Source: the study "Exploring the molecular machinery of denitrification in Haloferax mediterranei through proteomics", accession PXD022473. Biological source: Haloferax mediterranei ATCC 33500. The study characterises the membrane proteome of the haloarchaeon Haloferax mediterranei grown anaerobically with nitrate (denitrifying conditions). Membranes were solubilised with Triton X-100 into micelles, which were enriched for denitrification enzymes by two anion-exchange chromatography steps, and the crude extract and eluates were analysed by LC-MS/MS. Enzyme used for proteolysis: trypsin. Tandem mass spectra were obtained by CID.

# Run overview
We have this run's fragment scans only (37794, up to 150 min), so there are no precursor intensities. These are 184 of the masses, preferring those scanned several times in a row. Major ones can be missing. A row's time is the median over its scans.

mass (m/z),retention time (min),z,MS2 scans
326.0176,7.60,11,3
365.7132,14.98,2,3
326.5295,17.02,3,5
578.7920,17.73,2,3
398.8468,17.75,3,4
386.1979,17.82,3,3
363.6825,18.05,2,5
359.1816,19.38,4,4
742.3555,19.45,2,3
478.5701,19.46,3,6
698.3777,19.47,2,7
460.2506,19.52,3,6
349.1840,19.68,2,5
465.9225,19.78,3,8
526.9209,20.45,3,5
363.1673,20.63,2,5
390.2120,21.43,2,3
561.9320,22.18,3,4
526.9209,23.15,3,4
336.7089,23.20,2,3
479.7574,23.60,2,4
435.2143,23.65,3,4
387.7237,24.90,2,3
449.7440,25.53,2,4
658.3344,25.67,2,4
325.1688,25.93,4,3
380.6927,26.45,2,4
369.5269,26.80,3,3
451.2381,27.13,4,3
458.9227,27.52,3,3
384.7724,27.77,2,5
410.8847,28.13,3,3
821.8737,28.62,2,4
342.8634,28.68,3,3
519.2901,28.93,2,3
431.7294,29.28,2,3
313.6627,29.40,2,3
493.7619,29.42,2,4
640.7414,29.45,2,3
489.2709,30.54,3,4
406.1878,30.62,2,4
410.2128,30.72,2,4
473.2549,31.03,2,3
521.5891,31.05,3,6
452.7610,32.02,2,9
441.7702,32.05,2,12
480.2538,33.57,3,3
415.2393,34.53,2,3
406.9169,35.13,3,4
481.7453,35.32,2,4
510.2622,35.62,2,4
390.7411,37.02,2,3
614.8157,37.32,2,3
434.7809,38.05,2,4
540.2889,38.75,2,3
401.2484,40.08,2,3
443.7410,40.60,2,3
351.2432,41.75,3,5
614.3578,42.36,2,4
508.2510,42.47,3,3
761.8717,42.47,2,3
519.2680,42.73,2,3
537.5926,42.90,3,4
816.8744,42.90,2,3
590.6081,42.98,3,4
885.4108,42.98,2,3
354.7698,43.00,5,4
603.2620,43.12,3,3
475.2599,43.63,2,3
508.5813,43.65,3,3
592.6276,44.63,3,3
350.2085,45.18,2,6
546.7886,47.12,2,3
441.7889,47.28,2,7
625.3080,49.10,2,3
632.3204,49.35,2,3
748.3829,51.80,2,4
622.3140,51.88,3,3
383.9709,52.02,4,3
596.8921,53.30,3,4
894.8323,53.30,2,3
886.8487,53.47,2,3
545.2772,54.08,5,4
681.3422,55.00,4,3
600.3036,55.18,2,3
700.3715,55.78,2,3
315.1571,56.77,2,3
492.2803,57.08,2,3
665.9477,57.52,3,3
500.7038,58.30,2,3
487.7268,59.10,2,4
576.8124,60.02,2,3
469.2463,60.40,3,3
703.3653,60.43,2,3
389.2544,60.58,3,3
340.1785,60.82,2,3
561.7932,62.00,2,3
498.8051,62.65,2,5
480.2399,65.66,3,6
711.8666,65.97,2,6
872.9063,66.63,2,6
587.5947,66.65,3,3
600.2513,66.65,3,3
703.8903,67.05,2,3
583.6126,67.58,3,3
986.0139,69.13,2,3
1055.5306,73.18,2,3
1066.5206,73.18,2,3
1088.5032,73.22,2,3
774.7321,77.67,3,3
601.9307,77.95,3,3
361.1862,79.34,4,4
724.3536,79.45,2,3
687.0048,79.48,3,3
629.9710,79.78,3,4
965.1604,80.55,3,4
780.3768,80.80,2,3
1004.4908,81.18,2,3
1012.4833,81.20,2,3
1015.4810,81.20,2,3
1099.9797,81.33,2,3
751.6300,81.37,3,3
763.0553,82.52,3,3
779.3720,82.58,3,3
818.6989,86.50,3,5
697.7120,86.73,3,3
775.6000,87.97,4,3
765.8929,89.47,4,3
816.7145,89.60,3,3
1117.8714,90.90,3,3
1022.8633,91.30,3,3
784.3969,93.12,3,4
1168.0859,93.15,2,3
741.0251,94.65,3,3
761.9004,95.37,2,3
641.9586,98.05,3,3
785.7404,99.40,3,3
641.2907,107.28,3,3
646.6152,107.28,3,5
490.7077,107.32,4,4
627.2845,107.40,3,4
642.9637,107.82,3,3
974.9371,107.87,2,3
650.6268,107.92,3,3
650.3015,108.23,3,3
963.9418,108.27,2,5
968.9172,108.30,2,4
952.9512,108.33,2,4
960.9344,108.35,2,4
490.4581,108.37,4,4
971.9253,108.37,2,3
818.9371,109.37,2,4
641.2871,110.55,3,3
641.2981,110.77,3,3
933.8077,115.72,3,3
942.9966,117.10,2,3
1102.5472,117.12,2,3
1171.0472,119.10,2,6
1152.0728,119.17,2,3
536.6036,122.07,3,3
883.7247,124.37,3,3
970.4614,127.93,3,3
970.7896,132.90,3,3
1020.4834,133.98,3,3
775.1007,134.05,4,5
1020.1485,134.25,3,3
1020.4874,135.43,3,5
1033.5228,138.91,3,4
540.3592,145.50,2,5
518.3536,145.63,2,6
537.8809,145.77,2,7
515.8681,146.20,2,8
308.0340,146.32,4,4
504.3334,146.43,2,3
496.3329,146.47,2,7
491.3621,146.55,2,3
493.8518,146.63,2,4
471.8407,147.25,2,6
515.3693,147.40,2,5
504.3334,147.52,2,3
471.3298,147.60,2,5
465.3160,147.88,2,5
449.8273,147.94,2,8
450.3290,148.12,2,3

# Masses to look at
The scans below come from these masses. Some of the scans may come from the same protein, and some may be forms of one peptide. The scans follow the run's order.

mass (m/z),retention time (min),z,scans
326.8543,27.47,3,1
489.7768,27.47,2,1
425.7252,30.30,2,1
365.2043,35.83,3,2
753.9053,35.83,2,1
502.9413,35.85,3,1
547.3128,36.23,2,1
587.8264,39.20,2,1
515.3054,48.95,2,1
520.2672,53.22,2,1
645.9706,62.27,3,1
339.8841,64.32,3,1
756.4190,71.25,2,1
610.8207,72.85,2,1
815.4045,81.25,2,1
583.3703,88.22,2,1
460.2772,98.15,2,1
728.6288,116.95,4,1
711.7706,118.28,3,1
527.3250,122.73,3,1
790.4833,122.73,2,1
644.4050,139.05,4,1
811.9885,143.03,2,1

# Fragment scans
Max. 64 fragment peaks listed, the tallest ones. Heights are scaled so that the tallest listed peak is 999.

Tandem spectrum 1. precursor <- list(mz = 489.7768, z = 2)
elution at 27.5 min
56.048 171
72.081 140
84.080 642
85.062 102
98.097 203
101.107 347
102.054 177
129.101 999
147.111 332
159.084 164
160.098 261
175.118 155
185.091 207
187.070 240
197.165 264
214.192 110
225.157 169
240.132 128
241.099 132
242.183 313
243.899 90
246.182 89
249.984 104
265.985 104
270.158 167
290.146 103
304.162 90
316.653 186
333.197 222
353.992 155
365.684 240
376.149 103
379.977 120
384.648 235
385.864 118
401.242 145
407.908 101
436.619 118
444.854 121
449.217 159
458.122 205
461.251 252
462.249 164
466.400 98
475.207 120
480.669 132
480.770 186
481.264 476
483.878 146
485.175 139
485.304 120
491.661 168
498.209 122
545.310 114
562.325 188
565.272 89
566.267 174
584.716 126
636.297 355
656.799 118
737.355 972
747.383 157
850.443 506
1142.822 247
Marked peaks: y7 (737.355); immonium K-NH3 (84.080); y8 (850.443); precursor-NH3 2+ (481.264); y6 (636.297); a1 (101.107); b2 (242.183); precursor-H2O 2+ (480.770); b2-NH3 (225.157); y1 (175.118); b5 (485.304); a2 (214.192); y2 (290.146); y5 (565.272)
Rank 1: KITAAFGDR [0.99]
Protein: NADH dehydrogenase (nuoH, I3R387)

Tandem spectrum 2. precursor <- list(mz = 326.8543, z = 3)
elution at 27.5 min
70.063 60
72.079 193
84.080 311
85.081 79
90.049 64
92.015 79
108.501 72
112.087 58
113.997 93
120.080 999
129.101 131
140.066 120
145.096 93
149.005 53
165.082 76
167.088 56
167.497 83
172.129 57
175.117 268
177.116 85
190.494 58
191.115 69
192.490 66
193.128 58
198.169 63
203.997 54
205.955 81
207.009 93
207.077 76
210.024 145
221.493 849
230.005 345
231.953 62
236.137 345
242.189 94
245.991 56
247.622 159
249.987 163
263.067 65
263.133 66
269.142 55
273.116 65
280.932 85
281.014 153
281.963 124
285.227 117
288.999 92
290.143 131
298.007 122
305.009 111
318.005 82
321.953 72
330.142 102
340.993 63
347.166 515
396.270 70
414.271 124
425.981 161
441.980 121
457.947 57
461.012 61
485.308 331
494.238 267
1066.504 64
The same neutral mass as scan 1, in a different charge state and at about the same time. The peaks in common include that scan's b2, b5, y1 and y2.
Marked peaks: immonium F (120.080); y3 (347.166); b5 (485.308); immonium K-NH3 (84.080); y1 (175.117); y4 (494.238); y4 2+ (247.622); y2 (290.143); b4 (414.271); y3-NH3 (330.142); b2 (242.189); y3-H2O 2+ (165.082); y2-NH3 (273.116); immonium R-NH3 (112.087)
Rank 1: KITAAFGDR [0.90]
Protein: NADH dehydrogenase (nuoH, I3R387)

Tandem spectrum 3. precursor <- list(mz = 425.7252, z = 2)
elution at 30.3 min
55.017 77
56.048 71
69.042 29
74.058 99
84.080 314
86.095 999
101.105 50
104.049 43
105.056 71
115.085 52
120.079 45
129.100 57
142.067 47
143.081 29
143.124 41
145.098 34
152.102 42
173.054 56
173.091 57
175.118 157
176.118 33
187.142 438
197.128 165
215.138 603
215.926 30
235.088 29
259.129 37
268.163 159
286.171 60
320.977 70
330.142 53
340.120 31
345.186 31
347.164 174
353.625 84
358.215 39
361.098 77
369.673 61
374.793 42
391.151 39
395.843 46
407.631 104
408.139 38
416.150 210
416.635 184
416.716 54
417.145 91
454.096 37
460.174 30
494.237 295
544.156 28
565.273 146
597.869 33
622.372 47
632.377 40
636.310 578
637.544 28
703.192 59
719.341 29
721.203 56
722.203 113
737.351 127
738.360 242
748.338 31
Compared with scan 1, this peptide measures about 128.10 Da lighter. Shared peaks include scan 1's y1, y5, y6 and y7.
Marked peaks: immonium L/I (86.095); b2 (215.138); y6 (636.310); a2 (187.142); y4 (494.237); y3 (347.164); b2-H2O (197.128); b3-H2O (268.163); y1 (175.118); y5 (565.273); y7 (737.351); b3 (286.171); internal TA (173.091); internal GD (173.054); precursor-H2O 2+ (416.716); y3-NH3 (330.142); internal AA-CO (115.085); immonium F (120.079); y7-H2O (719.341); internal AA (143.081)
Rank 1: ITAAFGDR [0.99]
Protein: NADH dehydrogenase (nuoH, I3R387)

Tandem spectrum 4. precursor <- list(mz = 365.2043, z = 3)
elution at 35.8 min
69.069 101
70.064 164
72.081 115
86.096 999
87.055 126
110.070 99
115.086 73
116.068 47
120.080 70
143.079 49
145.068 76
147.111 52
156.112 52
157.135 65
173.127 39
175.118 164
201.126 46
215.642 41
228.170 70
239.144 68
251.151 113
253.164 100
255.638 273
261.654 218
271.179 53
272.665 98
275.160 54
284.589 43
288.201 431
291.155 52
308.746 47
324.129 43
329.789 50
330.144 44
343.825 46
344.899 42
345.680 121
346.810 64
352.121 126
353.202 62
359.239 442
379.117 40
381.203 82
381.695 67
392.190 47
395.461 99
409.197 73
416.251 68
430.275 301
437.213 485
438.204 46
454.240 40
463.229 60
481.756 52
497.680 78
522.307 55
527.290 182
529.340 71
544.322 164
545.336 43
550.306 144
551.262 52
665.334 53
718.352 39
Marked peaks: immonium L/I (86.096); b4 (437.213); y3 (359.239); y2 (288.201); y4 (430.275); y5-NH3 (527.290); y1 (175.118); y5 (544.322); b5 (550.306); immonium N (87.055); b2 (251.151); immonium H (110.070); y5 2+ (272.665); a5 (522.307); y2-NH3 (271.179); y9-H2O 2+ (481.756); internal HDA (324.129); y4 2+ (215.642); b7-NH3 (718.352)
Rank 1: IHDAINAALR [0.90]
Protein: DUF4040 domain-containing protein (nuoL, I3R3H6)

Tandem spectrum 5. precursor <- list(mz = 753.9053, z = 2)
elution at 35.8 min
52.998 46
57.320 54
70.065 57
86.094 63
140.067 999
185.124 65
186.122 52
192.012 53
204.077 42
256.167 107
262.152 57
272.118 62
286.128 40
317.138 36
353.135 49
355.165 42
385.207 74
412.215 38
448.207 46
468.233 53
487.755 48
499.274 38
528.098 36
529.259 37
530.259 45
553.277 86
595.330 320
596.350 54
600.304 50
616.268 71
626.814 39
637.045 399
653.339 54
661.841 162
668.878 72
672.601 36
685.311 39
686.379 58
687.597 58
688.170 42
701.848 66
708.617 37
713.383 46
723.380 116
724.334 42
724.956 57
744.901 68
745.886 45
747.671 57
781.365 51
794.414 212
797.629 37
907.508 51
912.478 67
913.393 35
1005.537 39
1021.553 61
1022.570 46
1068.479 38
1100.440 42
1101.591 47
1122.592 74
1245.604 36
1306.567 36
Marked peaks: y5 (595.330); y7 (794.414); y12 2+ (661.841); y6 (723.380); b3 (256.167); y10 (1122.592); b4 (385.207); precursor-H2O 2+ (744.901); b9 (912.478); immonium L/I (86.094); y9 (1021.553); immonium P (70.065); y2 (262.152); y12-NH3 2+ (653.339); y8 (907.508); b6 (600.304); b7 (713.383)
Rank 1: IAAETNLAQPHVSR [0.99]
Protein: Transcriptional regulator (HFX_1482, I3R4N0)

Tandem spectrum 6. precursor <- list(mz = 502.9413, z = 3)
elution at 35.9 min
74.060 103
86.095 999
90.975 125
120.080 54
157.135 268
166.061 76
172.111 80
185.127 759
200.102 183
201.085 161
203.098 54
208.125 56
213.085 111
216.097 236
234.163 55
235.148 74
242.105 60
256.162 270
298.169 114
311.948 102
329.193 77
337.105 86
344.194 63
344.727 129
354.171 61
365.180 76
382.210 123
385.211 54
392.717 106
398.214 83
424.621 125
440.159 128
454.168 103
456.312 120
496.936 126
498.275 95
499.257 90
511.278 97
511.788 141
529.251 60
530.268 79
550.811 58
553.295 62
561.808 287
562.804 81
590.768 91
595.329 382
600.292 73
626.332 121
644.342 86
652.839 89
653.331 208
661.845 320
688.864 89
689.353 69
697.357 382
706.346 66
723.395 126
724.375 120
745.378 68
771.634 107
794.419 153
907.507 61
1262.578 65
Same neutral mass as scan 5, at another charge and at about the same time. Shared peaks include that scan's b3, b4, b6, y5, y6, y7, y8 and y12 2+.
Marked peaks: immonium L/I (86.095); b2 (185.127); y5 (595.329); y13 2+ (697.357); y12 2+ (661.845); y10 2+ (561.808); b3 (256.162); a2 (157.135); internal TN (216.097); y12-NH3 2+ (653.331); internal AQ (200.102); internal AE (201.085); y7 (794.419); precursor-H2O 3+ (496.936); y6 (723.395); y11 2+ (626.332); y5 2+ (298.169); immonium T (74.060); y9 2+ (511.278); y4 (498.275); y12-H2O 2+ (652.839); y3-H2O 2+ (172.111); b6 (600.292); y3-NH3 (344.194); y10-NH3 2+ (553.295); y8 (907.507); b4 (385.211)
Rank 1: IAAETNLAQPHVSR [0.99]
Protein: Transcriptional regulator (HFX_1482, I3R4N0)

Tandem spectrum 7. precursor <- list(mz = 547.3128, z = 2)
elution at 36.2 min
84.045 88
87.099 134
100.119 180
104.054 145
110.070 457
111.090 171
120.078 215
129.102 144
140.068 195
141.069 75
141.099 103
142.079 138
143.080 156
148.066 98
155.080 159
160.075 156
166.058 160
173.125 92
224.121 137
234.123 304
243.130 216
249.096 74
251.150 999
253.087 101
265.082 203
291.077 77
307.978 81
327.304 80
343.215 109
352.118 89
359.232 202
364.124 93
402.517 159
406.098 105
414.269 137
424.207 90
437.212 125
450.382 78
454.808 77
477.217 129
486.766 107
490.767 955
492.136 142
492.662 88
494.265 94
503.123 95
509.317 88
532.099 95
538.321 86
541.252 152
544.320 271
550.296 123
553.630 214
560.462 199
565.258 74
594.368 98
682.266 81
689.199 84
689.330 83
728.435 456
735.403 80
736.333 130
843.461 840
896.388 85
The same neutral mass as scan 4, in a different charge state and at about the same time. Shared peaks include scan 4's b2, b4, b5 and y5.
Marked peaks: b2 (251.150); y9 2+ (490.767); y8 (843.461); immonium H (110.070); y7 (728.435); y5 (544.320); b4 (437.212); b5 (550.296)
Rank 1: IHDAINAALR [0.99]
Protein: DUF4040 domain-containing protein (nuoL, I3R3H6)

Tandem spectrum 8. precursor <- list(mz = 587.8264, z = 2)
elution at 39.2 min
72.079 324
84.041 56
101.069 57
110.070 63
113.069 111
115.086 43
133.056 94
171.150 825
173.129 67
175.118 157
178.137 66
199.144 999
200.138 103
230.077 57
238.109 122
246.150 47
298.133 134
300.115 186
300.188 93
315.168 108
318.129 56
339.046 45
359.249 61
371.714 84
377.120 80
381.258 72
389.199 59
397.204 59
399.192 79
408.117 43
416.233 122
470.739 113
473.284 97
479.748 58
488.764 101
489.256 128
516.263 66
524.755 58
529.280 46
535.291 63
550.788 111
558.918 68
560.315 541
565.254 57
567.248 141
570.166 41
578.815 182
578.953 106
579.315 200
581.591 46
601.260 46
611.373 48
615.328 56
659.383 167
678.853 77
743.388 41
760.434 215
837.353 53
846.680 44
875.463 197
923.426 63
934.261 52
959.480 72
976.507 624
Marked peaks: b2 (199.144); a2 (171.150); y9 (976.507); y5 (560.315); immonium V (72.079); y7 (760.434); precursor-NH3 2+ (579.315); y8 (875.463); precursor-H2O 2+ (578.815); y6 (659.383); y1 (175.118); internal SNI (315.168); y9 2+ (488.764); y4 (473.284); b3 (300.188); y7-H2O 2+ (371.714); y9-NH3 (959.480); b5 (516.263); b4-H2O (397.204); y9-H2O 2+ (479.748); b6 (615.328); internal TDT (318.129); y10-H2O 2+ (529.280)
Rank 1: VVTDTVSNIAR [0.99]
Protein: Stress response protein-like protein (usp, I3R5S2)

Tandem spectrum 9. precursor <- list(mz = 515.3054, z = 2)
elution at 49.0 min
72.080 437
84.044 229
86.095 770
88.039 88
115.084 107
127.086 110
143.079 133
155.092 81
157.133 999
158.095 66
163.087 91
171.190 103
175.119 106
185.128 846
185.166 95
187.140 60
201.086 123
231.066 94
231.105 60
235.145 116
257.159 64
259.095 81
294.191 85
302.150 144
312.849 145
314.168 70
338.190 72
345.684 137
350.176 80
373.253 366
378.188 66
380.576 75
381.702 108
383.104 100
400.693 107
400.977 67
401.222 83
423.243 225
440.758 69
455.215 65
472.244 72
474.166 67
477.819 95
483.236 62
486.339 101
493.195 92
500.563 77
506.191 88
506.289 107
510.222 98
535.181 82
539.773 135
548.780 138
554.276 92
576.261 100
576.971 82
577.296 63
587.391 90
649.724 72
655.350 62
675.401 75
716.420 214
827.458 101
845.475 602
Marked peaks: a2 (157.133); b2 (185.128); immonium L/I (86.095); y7 (845.475); immonium V (72.080); y3 (373.253); immonium E-H2O (84.044); y7 2+ (423.243); y6 (716.420); precursor-H2O 2+ (506.289); y1 (175.119); y7-H2O (827.458); y4 (486.339); y5 (587.391); b3 (314.168); y1-NH3 (158.095); y2-NH3 (257.159)
Rank 1: AIEETLVVR [0.99]
Protein: Transcriptional regulator (HFX_1482, I3R4N0)

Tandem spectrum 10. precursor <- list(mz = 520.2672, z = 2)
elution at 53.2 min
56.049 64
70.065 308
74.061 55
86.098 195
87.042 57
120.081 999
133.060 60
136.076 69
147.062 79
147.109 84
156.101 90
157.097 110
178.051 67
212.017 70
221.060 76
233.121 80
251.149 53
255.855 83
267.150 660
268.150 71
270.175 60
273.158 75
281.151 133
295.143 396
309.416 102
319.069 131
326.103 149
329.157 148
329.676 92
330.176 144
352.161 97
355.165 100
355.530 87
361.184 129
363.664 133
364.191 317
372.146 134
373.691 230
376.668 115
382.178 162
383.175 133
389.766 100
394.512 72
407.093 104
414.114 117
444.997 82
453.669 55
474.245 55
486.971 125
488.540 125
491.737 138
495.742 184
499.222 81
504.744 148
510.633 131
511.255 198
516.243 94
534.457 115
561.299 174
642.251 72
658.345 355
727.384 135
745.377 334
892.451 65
Marked peaks: immonium F (120.081); a2 (267.150); b2 (295.143); y6 (658.345); y7 (745.377); y7-H2O 2+ (364.191); immonium P (70.065); precursor-H2O 2+ (511.255); immonium L/I (86.098); y5 (561.299); b3 (382.178); y7-H2O (727.384); y5 2+ (281.151); y3 (361.184); y6 2+ (329.676); y8 (892.451)
Rank 1: FFSPSLADR [0.99]
Protein: Transcriptional regulator (HFX_1482, I3R4N0)

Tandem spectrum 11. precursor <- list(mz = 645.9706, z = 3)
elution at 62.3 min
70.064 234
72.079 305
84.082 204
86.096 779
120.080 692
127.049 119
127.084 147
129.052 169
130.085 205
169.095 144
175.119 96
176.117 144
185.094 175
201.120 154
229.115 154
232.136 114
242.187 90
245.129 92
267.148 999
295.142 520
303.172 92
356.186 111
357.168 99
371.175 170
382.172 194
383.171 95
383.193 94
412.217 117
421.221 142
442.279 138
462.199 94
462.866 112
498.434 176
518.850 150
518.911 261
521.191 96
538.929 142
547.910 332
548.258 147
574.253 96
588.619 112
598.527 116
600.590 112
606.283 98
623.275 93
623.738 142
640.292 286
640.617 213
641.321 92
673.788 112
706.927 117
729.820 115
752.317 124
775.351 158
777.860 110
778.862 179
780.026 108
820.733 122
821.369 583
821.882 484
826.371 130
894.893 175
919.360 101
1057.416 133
Marked peaks: a2 (267.148); immonium L/I (86.096); immonium F (120.080); y14 2+ (821.369); b2 (295.142); precursor-NH3 3+ (640.292); immonium P (70.064); y1-NH3 (130.085); b3 (382.172); y15 2+ (894.893); b5-H2O (548.258); y6 (752.317); y13 2+ (777.860)
Rank 1: FFSPSLADRYDEETMK [0.35]; else anything else [0.65]
Protein: Transcriptional regulator (HFX_1482, I3R4N0), if the peptide is right

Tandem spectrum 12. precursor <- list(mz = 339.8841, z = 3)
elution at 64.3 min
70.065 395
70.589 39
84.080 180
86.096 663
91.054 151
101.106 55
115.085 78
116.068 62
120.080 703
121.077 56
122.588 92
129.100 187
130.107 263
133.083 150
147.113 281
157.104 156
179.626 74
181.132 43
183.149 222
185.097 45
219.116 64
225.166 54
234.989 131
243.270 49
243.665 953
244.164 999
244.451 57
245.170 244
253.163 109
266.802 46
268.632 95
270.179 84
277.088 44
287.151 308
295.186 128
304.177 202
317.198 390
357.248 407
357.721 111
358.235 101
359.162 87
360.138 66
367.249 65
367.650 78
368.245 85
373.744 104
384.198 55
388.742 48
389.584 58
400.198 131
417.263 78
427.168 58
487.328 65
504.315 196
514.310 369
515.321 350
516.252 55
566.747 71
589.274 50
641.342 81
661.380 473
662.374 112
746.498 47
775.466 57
Marked peaks: y2 (244.164); immonium F (120.080); immonium L/I (86.096); b5 (661.380); y3 (357.248); immonium P (70.065); b4 (514.310); b2-NH3 (287.151); y1 (147.113); b2 (304.177); y4 (504.315); y1-H2O (129.100); immonium K-NH3 (84.080); y2 2+ (122.588); b3-NH3 (384.198); immonium K (101.106)
Rank 1: FRPLFLPK [0.90]
Protein: DUF4040 domain-containing protein (nuoL, I3R3H6)

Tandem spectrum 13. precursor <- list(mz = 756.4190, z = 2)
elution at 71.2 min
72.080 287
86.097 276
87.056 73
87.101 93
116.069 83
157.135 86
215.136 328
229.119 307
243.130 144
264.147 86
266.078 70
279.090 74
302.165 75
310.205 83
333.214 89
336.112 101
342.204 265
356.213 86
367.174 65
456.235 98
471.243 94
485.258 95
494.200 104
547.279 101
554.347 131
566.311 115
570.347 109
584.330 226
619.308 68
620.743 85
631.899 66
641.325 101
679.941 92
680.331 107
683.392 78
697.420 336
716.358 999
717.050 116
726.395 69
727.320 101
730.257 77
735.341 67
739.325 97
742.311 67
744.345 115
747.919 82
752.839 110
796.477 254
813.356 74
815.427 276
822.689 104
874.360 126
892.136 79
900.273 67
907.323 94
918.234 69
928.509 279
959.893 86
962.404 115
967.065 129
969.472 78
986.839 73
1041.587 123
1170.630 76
Marked peaks: y6 (716.358); b6 (697.420); a2 (215.136); internal VE (229.119); immonium V (72.080); y8 (928.509); immonium L/I (86.097); y7 (815.427); b3 (342.204); b7 (796.477); b5 (584.330); b2 (243.130); y9 (1041.587); b5-H2O (566.311); b4 (471.243); precursor-NH3 2+ (747.919); y12-NH3 2+ (683.392); y10 (1170.630); y5 (619.308)
Rank 1: EIVELLVPESQQK [0.99]
Protein: Transcriptional regulator (HFX_1482, I3R4N0)

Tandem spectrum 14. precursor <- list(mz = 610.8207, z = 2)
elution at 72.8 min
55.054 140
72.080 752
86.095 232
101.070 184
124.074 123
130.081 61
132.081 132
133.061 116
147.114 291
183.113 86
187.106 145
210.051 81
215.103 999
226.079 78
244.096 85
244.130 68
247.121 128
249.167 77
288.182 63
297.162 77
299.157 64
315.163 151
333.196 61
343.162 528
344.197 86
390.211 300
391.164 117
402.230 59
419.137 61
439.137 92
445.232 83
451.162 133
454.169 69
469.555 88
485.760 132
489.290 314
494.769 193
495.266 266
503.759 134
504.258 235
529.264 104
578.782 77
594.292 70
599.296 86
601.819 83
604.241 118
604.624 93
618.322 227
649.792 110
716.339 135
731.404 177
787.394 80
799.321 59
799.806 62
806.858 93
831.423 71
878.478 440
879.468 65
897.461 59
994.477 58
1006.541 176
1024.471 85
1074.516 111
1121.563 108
Marked peaks: b2 (215.103); immonium V (72.080); b3 (343.162); y7 (878.478); y4 (489.290); y3 (390.211); y1 (147.114); y8-NH3 2+ (495.266); immonium L/I (86.095); y5 (618.322); y8-H2O 2+ (494.769); immonium Q (101.070); y6 (731.404); y8 (1006.541); a3 (315.163); a2 (187.106); internal DQF (391.164); b9 (1074.516); y9 (1121.563); precursor-H2O 2+ (601.819); b7 (831.423); y2 (333.196)
Rank 1: VDQFLEVGWK [0.99]
Protein: NADH dehydrogenase (nuoH, I3R387)

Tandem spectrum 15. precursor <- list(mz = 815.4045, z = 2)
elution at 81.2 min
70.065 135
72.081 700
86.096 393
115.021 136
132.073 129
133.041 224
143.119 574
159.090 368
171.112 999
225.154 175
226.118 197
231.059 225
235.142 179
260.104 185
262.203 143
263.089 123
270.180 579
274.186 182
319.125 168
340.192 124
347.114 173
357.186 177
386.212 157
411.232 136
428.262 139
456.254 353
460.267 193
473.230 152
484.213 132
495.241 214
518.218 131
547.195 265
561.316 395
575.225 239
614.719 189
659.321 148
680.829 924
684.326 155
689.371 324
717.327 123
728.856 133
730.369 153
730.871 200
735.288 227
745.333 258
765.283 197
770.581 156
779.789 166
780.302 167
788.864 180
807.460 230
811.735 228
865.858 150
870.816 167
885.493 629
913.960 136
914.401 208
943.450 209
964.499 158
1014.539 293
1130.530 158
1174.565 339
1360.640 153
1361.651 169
Marked peaks: b2 (171.112); y10 2+ (680.829); immonium V (72.081); y7 (885.493); b3 (270.180); a2 (143.119); y4 (561.316); immonium W (159.090); b4 (456.254); y9 (1174.565); y5 (689.371); y8 (1014.539); b6 (745.333); internal VWC(cam)E (575.225); immonium C(cam) (133.041); y11 2+ isotope (730.871); y3 (460.267); y2 (274.186); internal WC(cam) (347.114); y10 isotope (1361.651); y6-NH3 2+ (386.212); y10 (1360.640); y11 2+ (730.369); a4 (428.262); immonium P (70.065)
Rank 1: AVVWC(cam)EPVQTWVR [0.90]
Protein: Transcriptional regulator (HFX_1482, I3R4N0)

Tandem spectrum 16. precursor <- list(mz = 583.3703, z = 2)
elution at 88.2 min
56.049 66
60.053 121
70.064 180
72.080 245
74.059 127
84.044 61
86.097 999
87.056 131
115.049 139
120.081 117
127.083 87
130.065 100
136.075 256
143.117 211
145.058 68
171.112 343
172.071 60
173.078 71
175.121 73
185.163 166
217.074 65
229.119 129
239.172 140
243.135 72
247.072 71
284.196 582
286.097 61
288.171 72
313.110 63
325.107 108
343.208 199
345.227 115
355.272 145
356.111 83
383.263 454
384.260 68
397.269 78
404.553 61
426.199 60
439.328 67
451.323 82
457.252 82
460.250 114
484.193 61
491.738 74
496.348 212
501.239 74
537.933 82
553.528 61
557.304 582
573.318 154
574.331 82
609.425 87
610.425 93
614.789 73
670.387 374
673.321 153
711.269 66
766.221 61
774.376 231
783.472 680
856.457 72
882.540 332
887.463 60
Marked peaks: immonium L/I (86.097); y7 (783.472); b3 (284.196); y5 (557.304); b4 (383.263); y6 (670.387); b2 (171.112); y8 (882.540); immonium V (72.080); b5 (496.348); a2 (143.117); immonium P (70.064); a4 (355.272); y3 (345.227); y4 (460.250); b6 (609.425); y1 (175.121); internal LLVI (439.328)
Rank 1: GLLVIIPDAVR [0.99]
Protein: NADH dehydrogenase (nuoH, I3R387)

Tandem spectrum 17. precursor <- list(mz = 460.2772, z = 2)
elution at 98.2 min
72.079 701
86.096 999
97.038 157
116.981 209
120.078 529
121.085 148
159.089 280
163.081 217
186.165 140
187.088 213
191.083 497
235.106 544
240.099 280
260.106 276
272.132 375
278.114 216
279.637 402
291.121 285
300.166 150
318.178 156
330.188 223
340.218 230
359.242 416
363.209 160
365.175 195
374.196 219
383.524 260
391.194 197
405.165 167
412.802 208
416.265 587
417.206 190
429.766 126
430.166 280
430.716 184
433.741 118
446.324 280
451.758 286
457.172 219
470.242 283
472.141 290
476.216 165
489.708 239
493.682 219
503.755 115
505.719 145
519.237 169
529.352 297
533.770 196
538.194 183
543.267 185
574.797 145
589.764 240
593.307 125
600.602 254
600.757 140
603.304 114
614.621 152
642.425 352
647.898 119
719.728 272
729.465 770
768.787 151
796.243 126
Marked peaks: immonium L/I (86.096); y7 (729.465); y4 (416.265); immonium F (120.078); b1 (191.083); y3 (359.242); y6 (642.425); y5 (529.352); precursor-NH3 2+ (451.758); b2-H2O (260.106); b2 (278.114); b3 (391.194); a3 (363.209)
Rank 1: (carb)-FSLIGALR [0.90]
Protein: NADH dehydrogenase (nuoH, I3R387)

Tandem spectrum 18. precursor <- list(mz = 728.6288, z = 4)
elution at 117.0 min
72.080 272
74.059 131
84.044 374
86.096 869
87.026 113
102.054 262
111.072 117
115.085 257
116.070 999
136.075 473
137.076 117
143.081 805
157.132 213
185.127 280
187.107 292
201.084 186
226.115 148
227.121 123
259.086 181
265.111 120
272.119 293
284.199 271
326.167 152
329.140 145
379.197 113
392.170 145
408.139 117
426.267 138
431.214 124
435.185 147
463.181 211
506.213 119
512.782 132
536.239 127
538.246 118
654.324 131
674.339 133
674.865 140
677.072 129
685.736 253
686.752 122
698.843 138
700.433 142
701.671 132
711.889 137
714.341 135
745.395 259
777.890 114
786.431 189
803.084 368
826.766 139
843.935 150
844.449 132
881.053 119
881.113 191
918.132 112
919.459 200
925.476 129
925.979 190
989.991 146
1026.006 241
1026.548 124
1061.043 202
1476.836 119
Marked peaks: immonium L/I (86.096); b2 (143.081); immonium Y (136.075); immonium E-H2O (84.044); b3 (272.119); immonium V (72.080); immonium E (102.054); y21 3+ (745.395); a2 (115.085); y20 2+ (1061.043); y17 2+ isotope (925.979); y15 2+ (786.431); y16 2+ (843.935); b4 (435.185); y18 2+ (989.991); y6 (674.339); immonium T (74.059); y17 2+ (925.476); b5 (506.213); internal EYD (408.139)
Rank 1: AAEYATAIAAEYDAAVHAVHVLGEDVVR [0.90]
Protein: Stress response protein-like protein (usp, I3R5S2)

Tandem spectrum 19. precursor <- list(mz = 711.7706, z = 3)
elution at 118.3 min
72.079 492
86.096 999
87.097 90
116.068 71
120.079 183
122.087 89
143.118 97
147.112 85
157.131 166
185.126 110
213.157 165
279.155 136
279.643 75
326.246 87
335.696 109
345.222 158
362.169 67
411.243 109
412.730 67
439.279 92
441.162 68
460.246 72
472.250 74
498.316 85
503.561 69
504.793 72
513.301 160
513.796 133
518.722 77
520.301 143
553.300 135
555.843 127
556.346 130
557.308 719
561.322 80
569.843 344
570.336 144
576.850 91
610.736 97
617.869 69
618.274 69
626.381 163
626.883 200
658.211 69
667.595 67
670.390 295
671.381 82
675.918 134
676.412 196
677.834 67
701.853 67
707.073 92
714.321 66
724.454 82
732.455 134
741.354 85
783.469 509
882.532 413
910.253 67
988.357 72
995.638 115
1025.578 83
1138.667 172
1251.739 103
Relative to scan 16, this peptide measures about 967.56 Da heavier. The peaks in common include scan 16's y3, y4, y5, y6, y7 and y8. Moved by the same mass: scan 16's b2 to 1138.667 (b11 here), b3 to 1251.739 (b12 here).
Marked peaks: immonium L/I (86.096); y5 (557.308); y7 (783.469); immonium V (72.079); y8 (882.532); b11 2+ (569.843); y6 (670.390); b12 2+ isotope (626.883); immonium F (120.079); b11 (1138.667); a2 (157.131); internal LV (213.157); b12 2+ (626.381); b10 2+ (513.301); y3 (345.222); y5 2+ (279.155); b13 2+ (675.918); b14 2+ (732.455); y9 (995.638); b2 (185.126); y6 2+ (335.696); b12 (1251.739); internal LLV (326.246); y9 2+ (498.316); b10 (1025.578); b7 (724.454); b11-NH3 2+ (561.322); y4 (460.246); b10-NH3 2+ (504.793); b12-NH3 2+ (617.869)
Rank 1: IAVNRIGPFGLLVIIPDAVR [0.99]
Protein: NADH dehydrogenase (nuoH, I3R387)

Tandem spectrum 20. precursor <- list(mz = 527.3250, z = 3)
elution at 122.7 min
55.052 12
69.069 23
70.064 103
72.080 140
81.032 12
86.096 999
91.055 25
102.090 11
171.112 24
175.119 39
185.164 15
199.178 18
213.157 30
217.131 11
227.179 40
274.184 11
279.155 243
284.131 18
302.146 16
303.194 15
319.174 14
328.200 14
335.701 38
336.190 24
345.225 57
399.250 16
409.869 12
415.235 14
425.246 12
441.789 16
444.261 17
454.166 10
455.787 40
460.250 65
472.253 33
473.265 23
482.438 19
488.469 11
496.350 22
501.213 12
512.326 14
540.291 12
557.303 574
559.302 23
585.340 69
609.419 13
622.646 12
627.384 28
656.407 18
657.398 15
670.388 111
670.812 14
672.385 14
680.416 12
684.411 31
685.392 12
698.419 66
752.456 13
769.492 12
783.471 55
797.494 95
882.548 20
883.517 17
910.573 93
Against scan 16, this peptide measures about 414.23 Da heavier. The peaks in common include that scan's y1, y3, y4, y5, y6, y7 and y8. Shifted by that mass: scan 16's b2 to 585.340 (b6 here), b3 to 698.419 (b7 here), b4 to 797.494 (b8 here), b5 to 910.573 (b9 here).
Marked peaks: immonium L/I (86.096); y5 (557.303); y5 2+ (279.155); immonium V (72.080); y6 (670.388); immonium P (70.064); b8 (797.494); b9 (910.573); b6 (585.340); b7 (698.419); y4 (460.250); y3 (345.225); y7 (783.471); y1 (175.119); y6 2+ (335.701); b5 (472.253); internal PFGLLV (627.384); b2 (171.112); y8 (882.548); a5 (444.261); b4 (415.235); y3-NH3 (328.200); a8 (769.492); b7-H2O (680.416); y2 (274.184)
Rank 1: IGPFGLLVIIPDAVR [0.99]
Protein: NADH dehydrogenase (nuoH, I3R387)

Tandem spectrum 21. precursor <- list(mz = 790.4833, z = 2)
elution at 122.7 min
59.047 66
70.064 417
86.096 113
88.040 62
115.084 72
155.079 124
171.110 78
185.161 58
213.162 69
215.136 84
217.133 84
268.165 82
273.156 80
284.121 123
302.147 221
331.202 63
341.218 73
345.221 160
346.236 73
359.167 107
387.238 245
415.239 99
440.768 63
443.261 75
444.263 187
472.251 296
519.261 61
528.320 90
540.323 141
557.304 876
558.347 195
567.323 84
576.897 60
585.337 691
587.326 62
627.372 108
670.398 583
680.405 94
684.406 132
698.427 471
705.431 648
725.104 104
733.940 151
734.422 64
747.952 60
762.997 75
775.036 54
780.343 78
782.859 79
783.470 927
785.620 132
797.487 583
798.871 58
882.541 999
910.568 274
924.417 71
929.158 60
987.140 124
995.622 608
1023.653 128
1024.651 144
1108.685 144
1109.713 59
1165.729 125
The same neutral mass as scan 20, in a different charge state and at about the same time. Recurring here: that scan's b7, b8, b9, y3, y5, y6, y7 and y8.
Marked peaks: y8 (882.541); y7 (783.470); y5 (557.304); b6 (585.337); y13 2+ (705.431); y9 (995.622); b8 (797.487); y6 (670.398); b7 (698.427); immonium P (70.064); b5 (472.251); b9 (910.568); a4 (387.238); internal GPF (302.147); y3 (345.221); y14 2+ (733.940); b10 isotope (1024.651); b10 (1023.653); y11 (1165.729); internal GP (155.079); internal PDA (284.121); immonium L/I (86.096); b4 (415.239); b7-H2O (680.405); internal PFGLL (528.320); b6-H2O (567.323); b3 (268.165); b2 (171.110); immonium D (88.040)
Rank 1: IGPFGLLVIIPDAVR [0.99]
Protein: NADH dehydrogenase (nuoH, I3R387)

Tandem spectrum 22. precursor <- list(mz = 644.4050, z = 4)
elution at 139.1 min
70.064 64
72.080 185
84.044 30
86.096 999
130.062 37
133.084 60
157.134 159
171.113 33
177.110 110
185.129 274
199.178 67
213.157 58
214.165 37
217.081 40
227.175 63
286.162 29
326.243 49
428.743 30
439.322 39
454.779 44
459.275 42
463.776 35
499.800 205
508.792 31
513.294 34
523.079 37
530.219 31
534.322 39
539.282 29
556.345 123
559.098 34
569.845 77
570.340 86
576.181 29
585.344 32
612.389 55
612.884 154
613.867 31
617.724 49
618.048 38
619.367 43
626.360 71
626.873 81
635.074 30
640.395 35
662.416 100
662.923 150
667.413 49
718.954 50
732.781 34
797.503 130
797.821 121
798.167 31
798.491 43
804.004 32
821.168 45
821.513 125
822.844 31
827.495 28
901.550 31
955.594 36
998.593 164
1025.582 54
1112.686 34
Against scan 19, the neutral mass is about 441.30 Da heavier. Recurring here: that scan's b2, b10, b10 2+ and b11 2+. Shifted by that mass, divided by the ion's charge: scan 19's y4 to 901.550 (y8 here), y5 to 998.593 (y9 here), y5 2+ to 499.800 (y9 2+ here), y6 2+ to 556.345 (y10 2+ here), y9 2+ to 718.954 (y13 2+ here).
Marked peaks: immonium L/I (86.096); b2 (185.129); y9 2+ (499.800); immonium V (72.080); y9 (998.593); a2 (157.134); y11 2+ (612.884); y12 2+ isotope (662.923); y22 3+ (797.503); b8 (821.513); y10 2+ (556.345); y12 2+ (662.416); b11 2+ (569.845); internal LL-CO (199.178); immonium P (70.064); internal LL (227.175); internal LV (213.157); b10 (1025.582); y13 2+ (718.954); y17 3+ (617.724); b6 (667.413); internal LLV (326.243); y23 3+ (821.168); b10 2+ (513.294); internal AV (171.113); y15 2+ (804.004); y8 (901.550)
Rank 1: IAVNRIGPFGLLVIIPDAVRLLSK [0.99]
Protein: NADH dehydrogenase (nuoH, I3R387)

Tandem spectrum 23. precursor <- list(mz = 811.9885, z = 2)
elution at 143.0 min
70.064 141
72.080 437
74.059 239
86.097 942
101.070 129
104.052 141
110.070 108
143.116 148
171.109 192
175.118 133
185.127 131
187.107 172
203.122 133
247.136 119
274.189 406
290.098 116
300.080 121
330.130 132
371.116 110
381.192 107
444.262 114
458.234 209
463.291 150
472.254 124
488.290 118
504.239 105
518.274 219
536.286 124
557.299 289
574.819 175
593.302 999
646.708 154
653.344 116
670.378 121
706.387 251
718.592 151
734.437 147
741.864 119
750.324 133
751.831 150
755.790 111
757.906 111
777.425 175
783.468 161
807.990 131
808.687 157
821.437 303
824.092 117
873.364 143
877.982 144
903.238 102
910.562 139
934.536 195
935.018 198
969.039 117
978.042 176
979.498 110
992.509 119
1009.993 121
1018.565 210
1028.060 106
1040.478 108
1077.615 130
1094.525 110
Marked peaks: immonium L/I (86.097); immonium V (72.080); y2 (274.189); y5 (557.299); b4 (458.234); y7 (783.468); immonium P (70.064); y1 (175.118); y6 (670.378); y6-NH3 (653.344)
Rank 1: (carb)-IGPFGLLVIIPDAVR [0.30]; else anything else [0.70]
Protein: NADH dehydrogenase (nuoH, I3R387), if the peptide is right

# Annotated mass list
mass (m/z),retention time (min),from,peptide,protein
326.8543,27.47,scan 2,KITAAFGDR,nuoH
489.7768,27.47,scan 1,KITAAFGDR,nuoH
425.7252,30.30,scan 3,ITAAFGDR,nuoH
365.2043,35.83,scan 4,IHDAINAALR,nuoL
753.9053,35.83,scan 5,IAAETNLAQPHVSR,Transcriptional regulator (I3R4N0)
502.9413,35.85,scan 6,IAAETNLAQPHVSR,Transcriptional regulator (I3R4N0)
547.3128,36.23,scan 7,IHDAINAALR,nuoL
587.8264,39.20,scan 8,VVTDTVSNIAR,usp
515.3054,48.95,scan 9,AIEETLVVR,Transcriptional regulator (I3R4N0)
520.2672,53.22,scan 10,FFSPSLADR,Transcriptional regulator (I3R4N0)
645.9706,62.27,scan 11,FFSPSLADRYDEETMK (only a guess),"Transcriptional regulator (I3R4N0), if the peptide is right"
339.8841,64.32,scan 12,FRPLFLPK,nuoL
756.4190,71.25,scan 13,EIVELLVPESQQK,Transcriptional regulator (I3R4N0)
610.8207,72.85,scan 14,VDQFLEVGWK,nuoH
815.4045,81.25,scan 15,AVVWC(cam)EPVQTWVR,Transcriptional regulator (I3R4N0)
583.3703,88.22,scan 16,GLLVIIPDAVR,nuoH
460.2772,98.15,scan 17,(carb)-FSLIGALR,nuoH
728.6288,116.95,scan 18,AAEYATAIAAEYDAAVHAVHVLGEDVVR,usp
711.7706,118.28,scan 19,IAVNRIGPFGLLVIIPDAVR,nuoH
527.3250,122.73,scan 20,IGPFGLLVIIPDAVR,nuoH
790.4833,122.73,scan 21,IGPFGLLVIIPDAVR,nuoH
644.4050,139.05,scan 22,IAVNRIGPFGLLVIIPDAVRLLSK,nuoH
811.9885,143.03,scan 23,(carb)-IGPFGLLVIIPDAVR (only a guess),"nuoH, if the peptide is right"

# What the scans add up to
- Scans 1, 2, 3, 14, 16, 17, 19, 20, 21 and 22: 8 peptides of NADH dehydrogenase (nuoH, I3R387). These scans cover residues 52-84, 155-162 and 319-328 of its 349 residues. Scan 23 may belong here too.
- Scans 4, 7 and 12: 2 peptides of DUF4040 domain-containing protein (nuoL, I3R3H6). These scans cover residues 274-281 and 544-553 of its 801 residues.
- Scans 5, 6, 9, 10, 13 and 15: 5 peptides of Transcriptional regulator (HFX_1482, I3R4N0). These scans cover residues 35-48, 57-69, 121-142 and 179-187 of its 225 residues. Scan 11 may belong here too.
- Scans 8 and 18: 2 peptides of Stress response protein-like protein (usp, I3R5S2). These scans cover residues 24-51 and 69-79 of its 151 residues.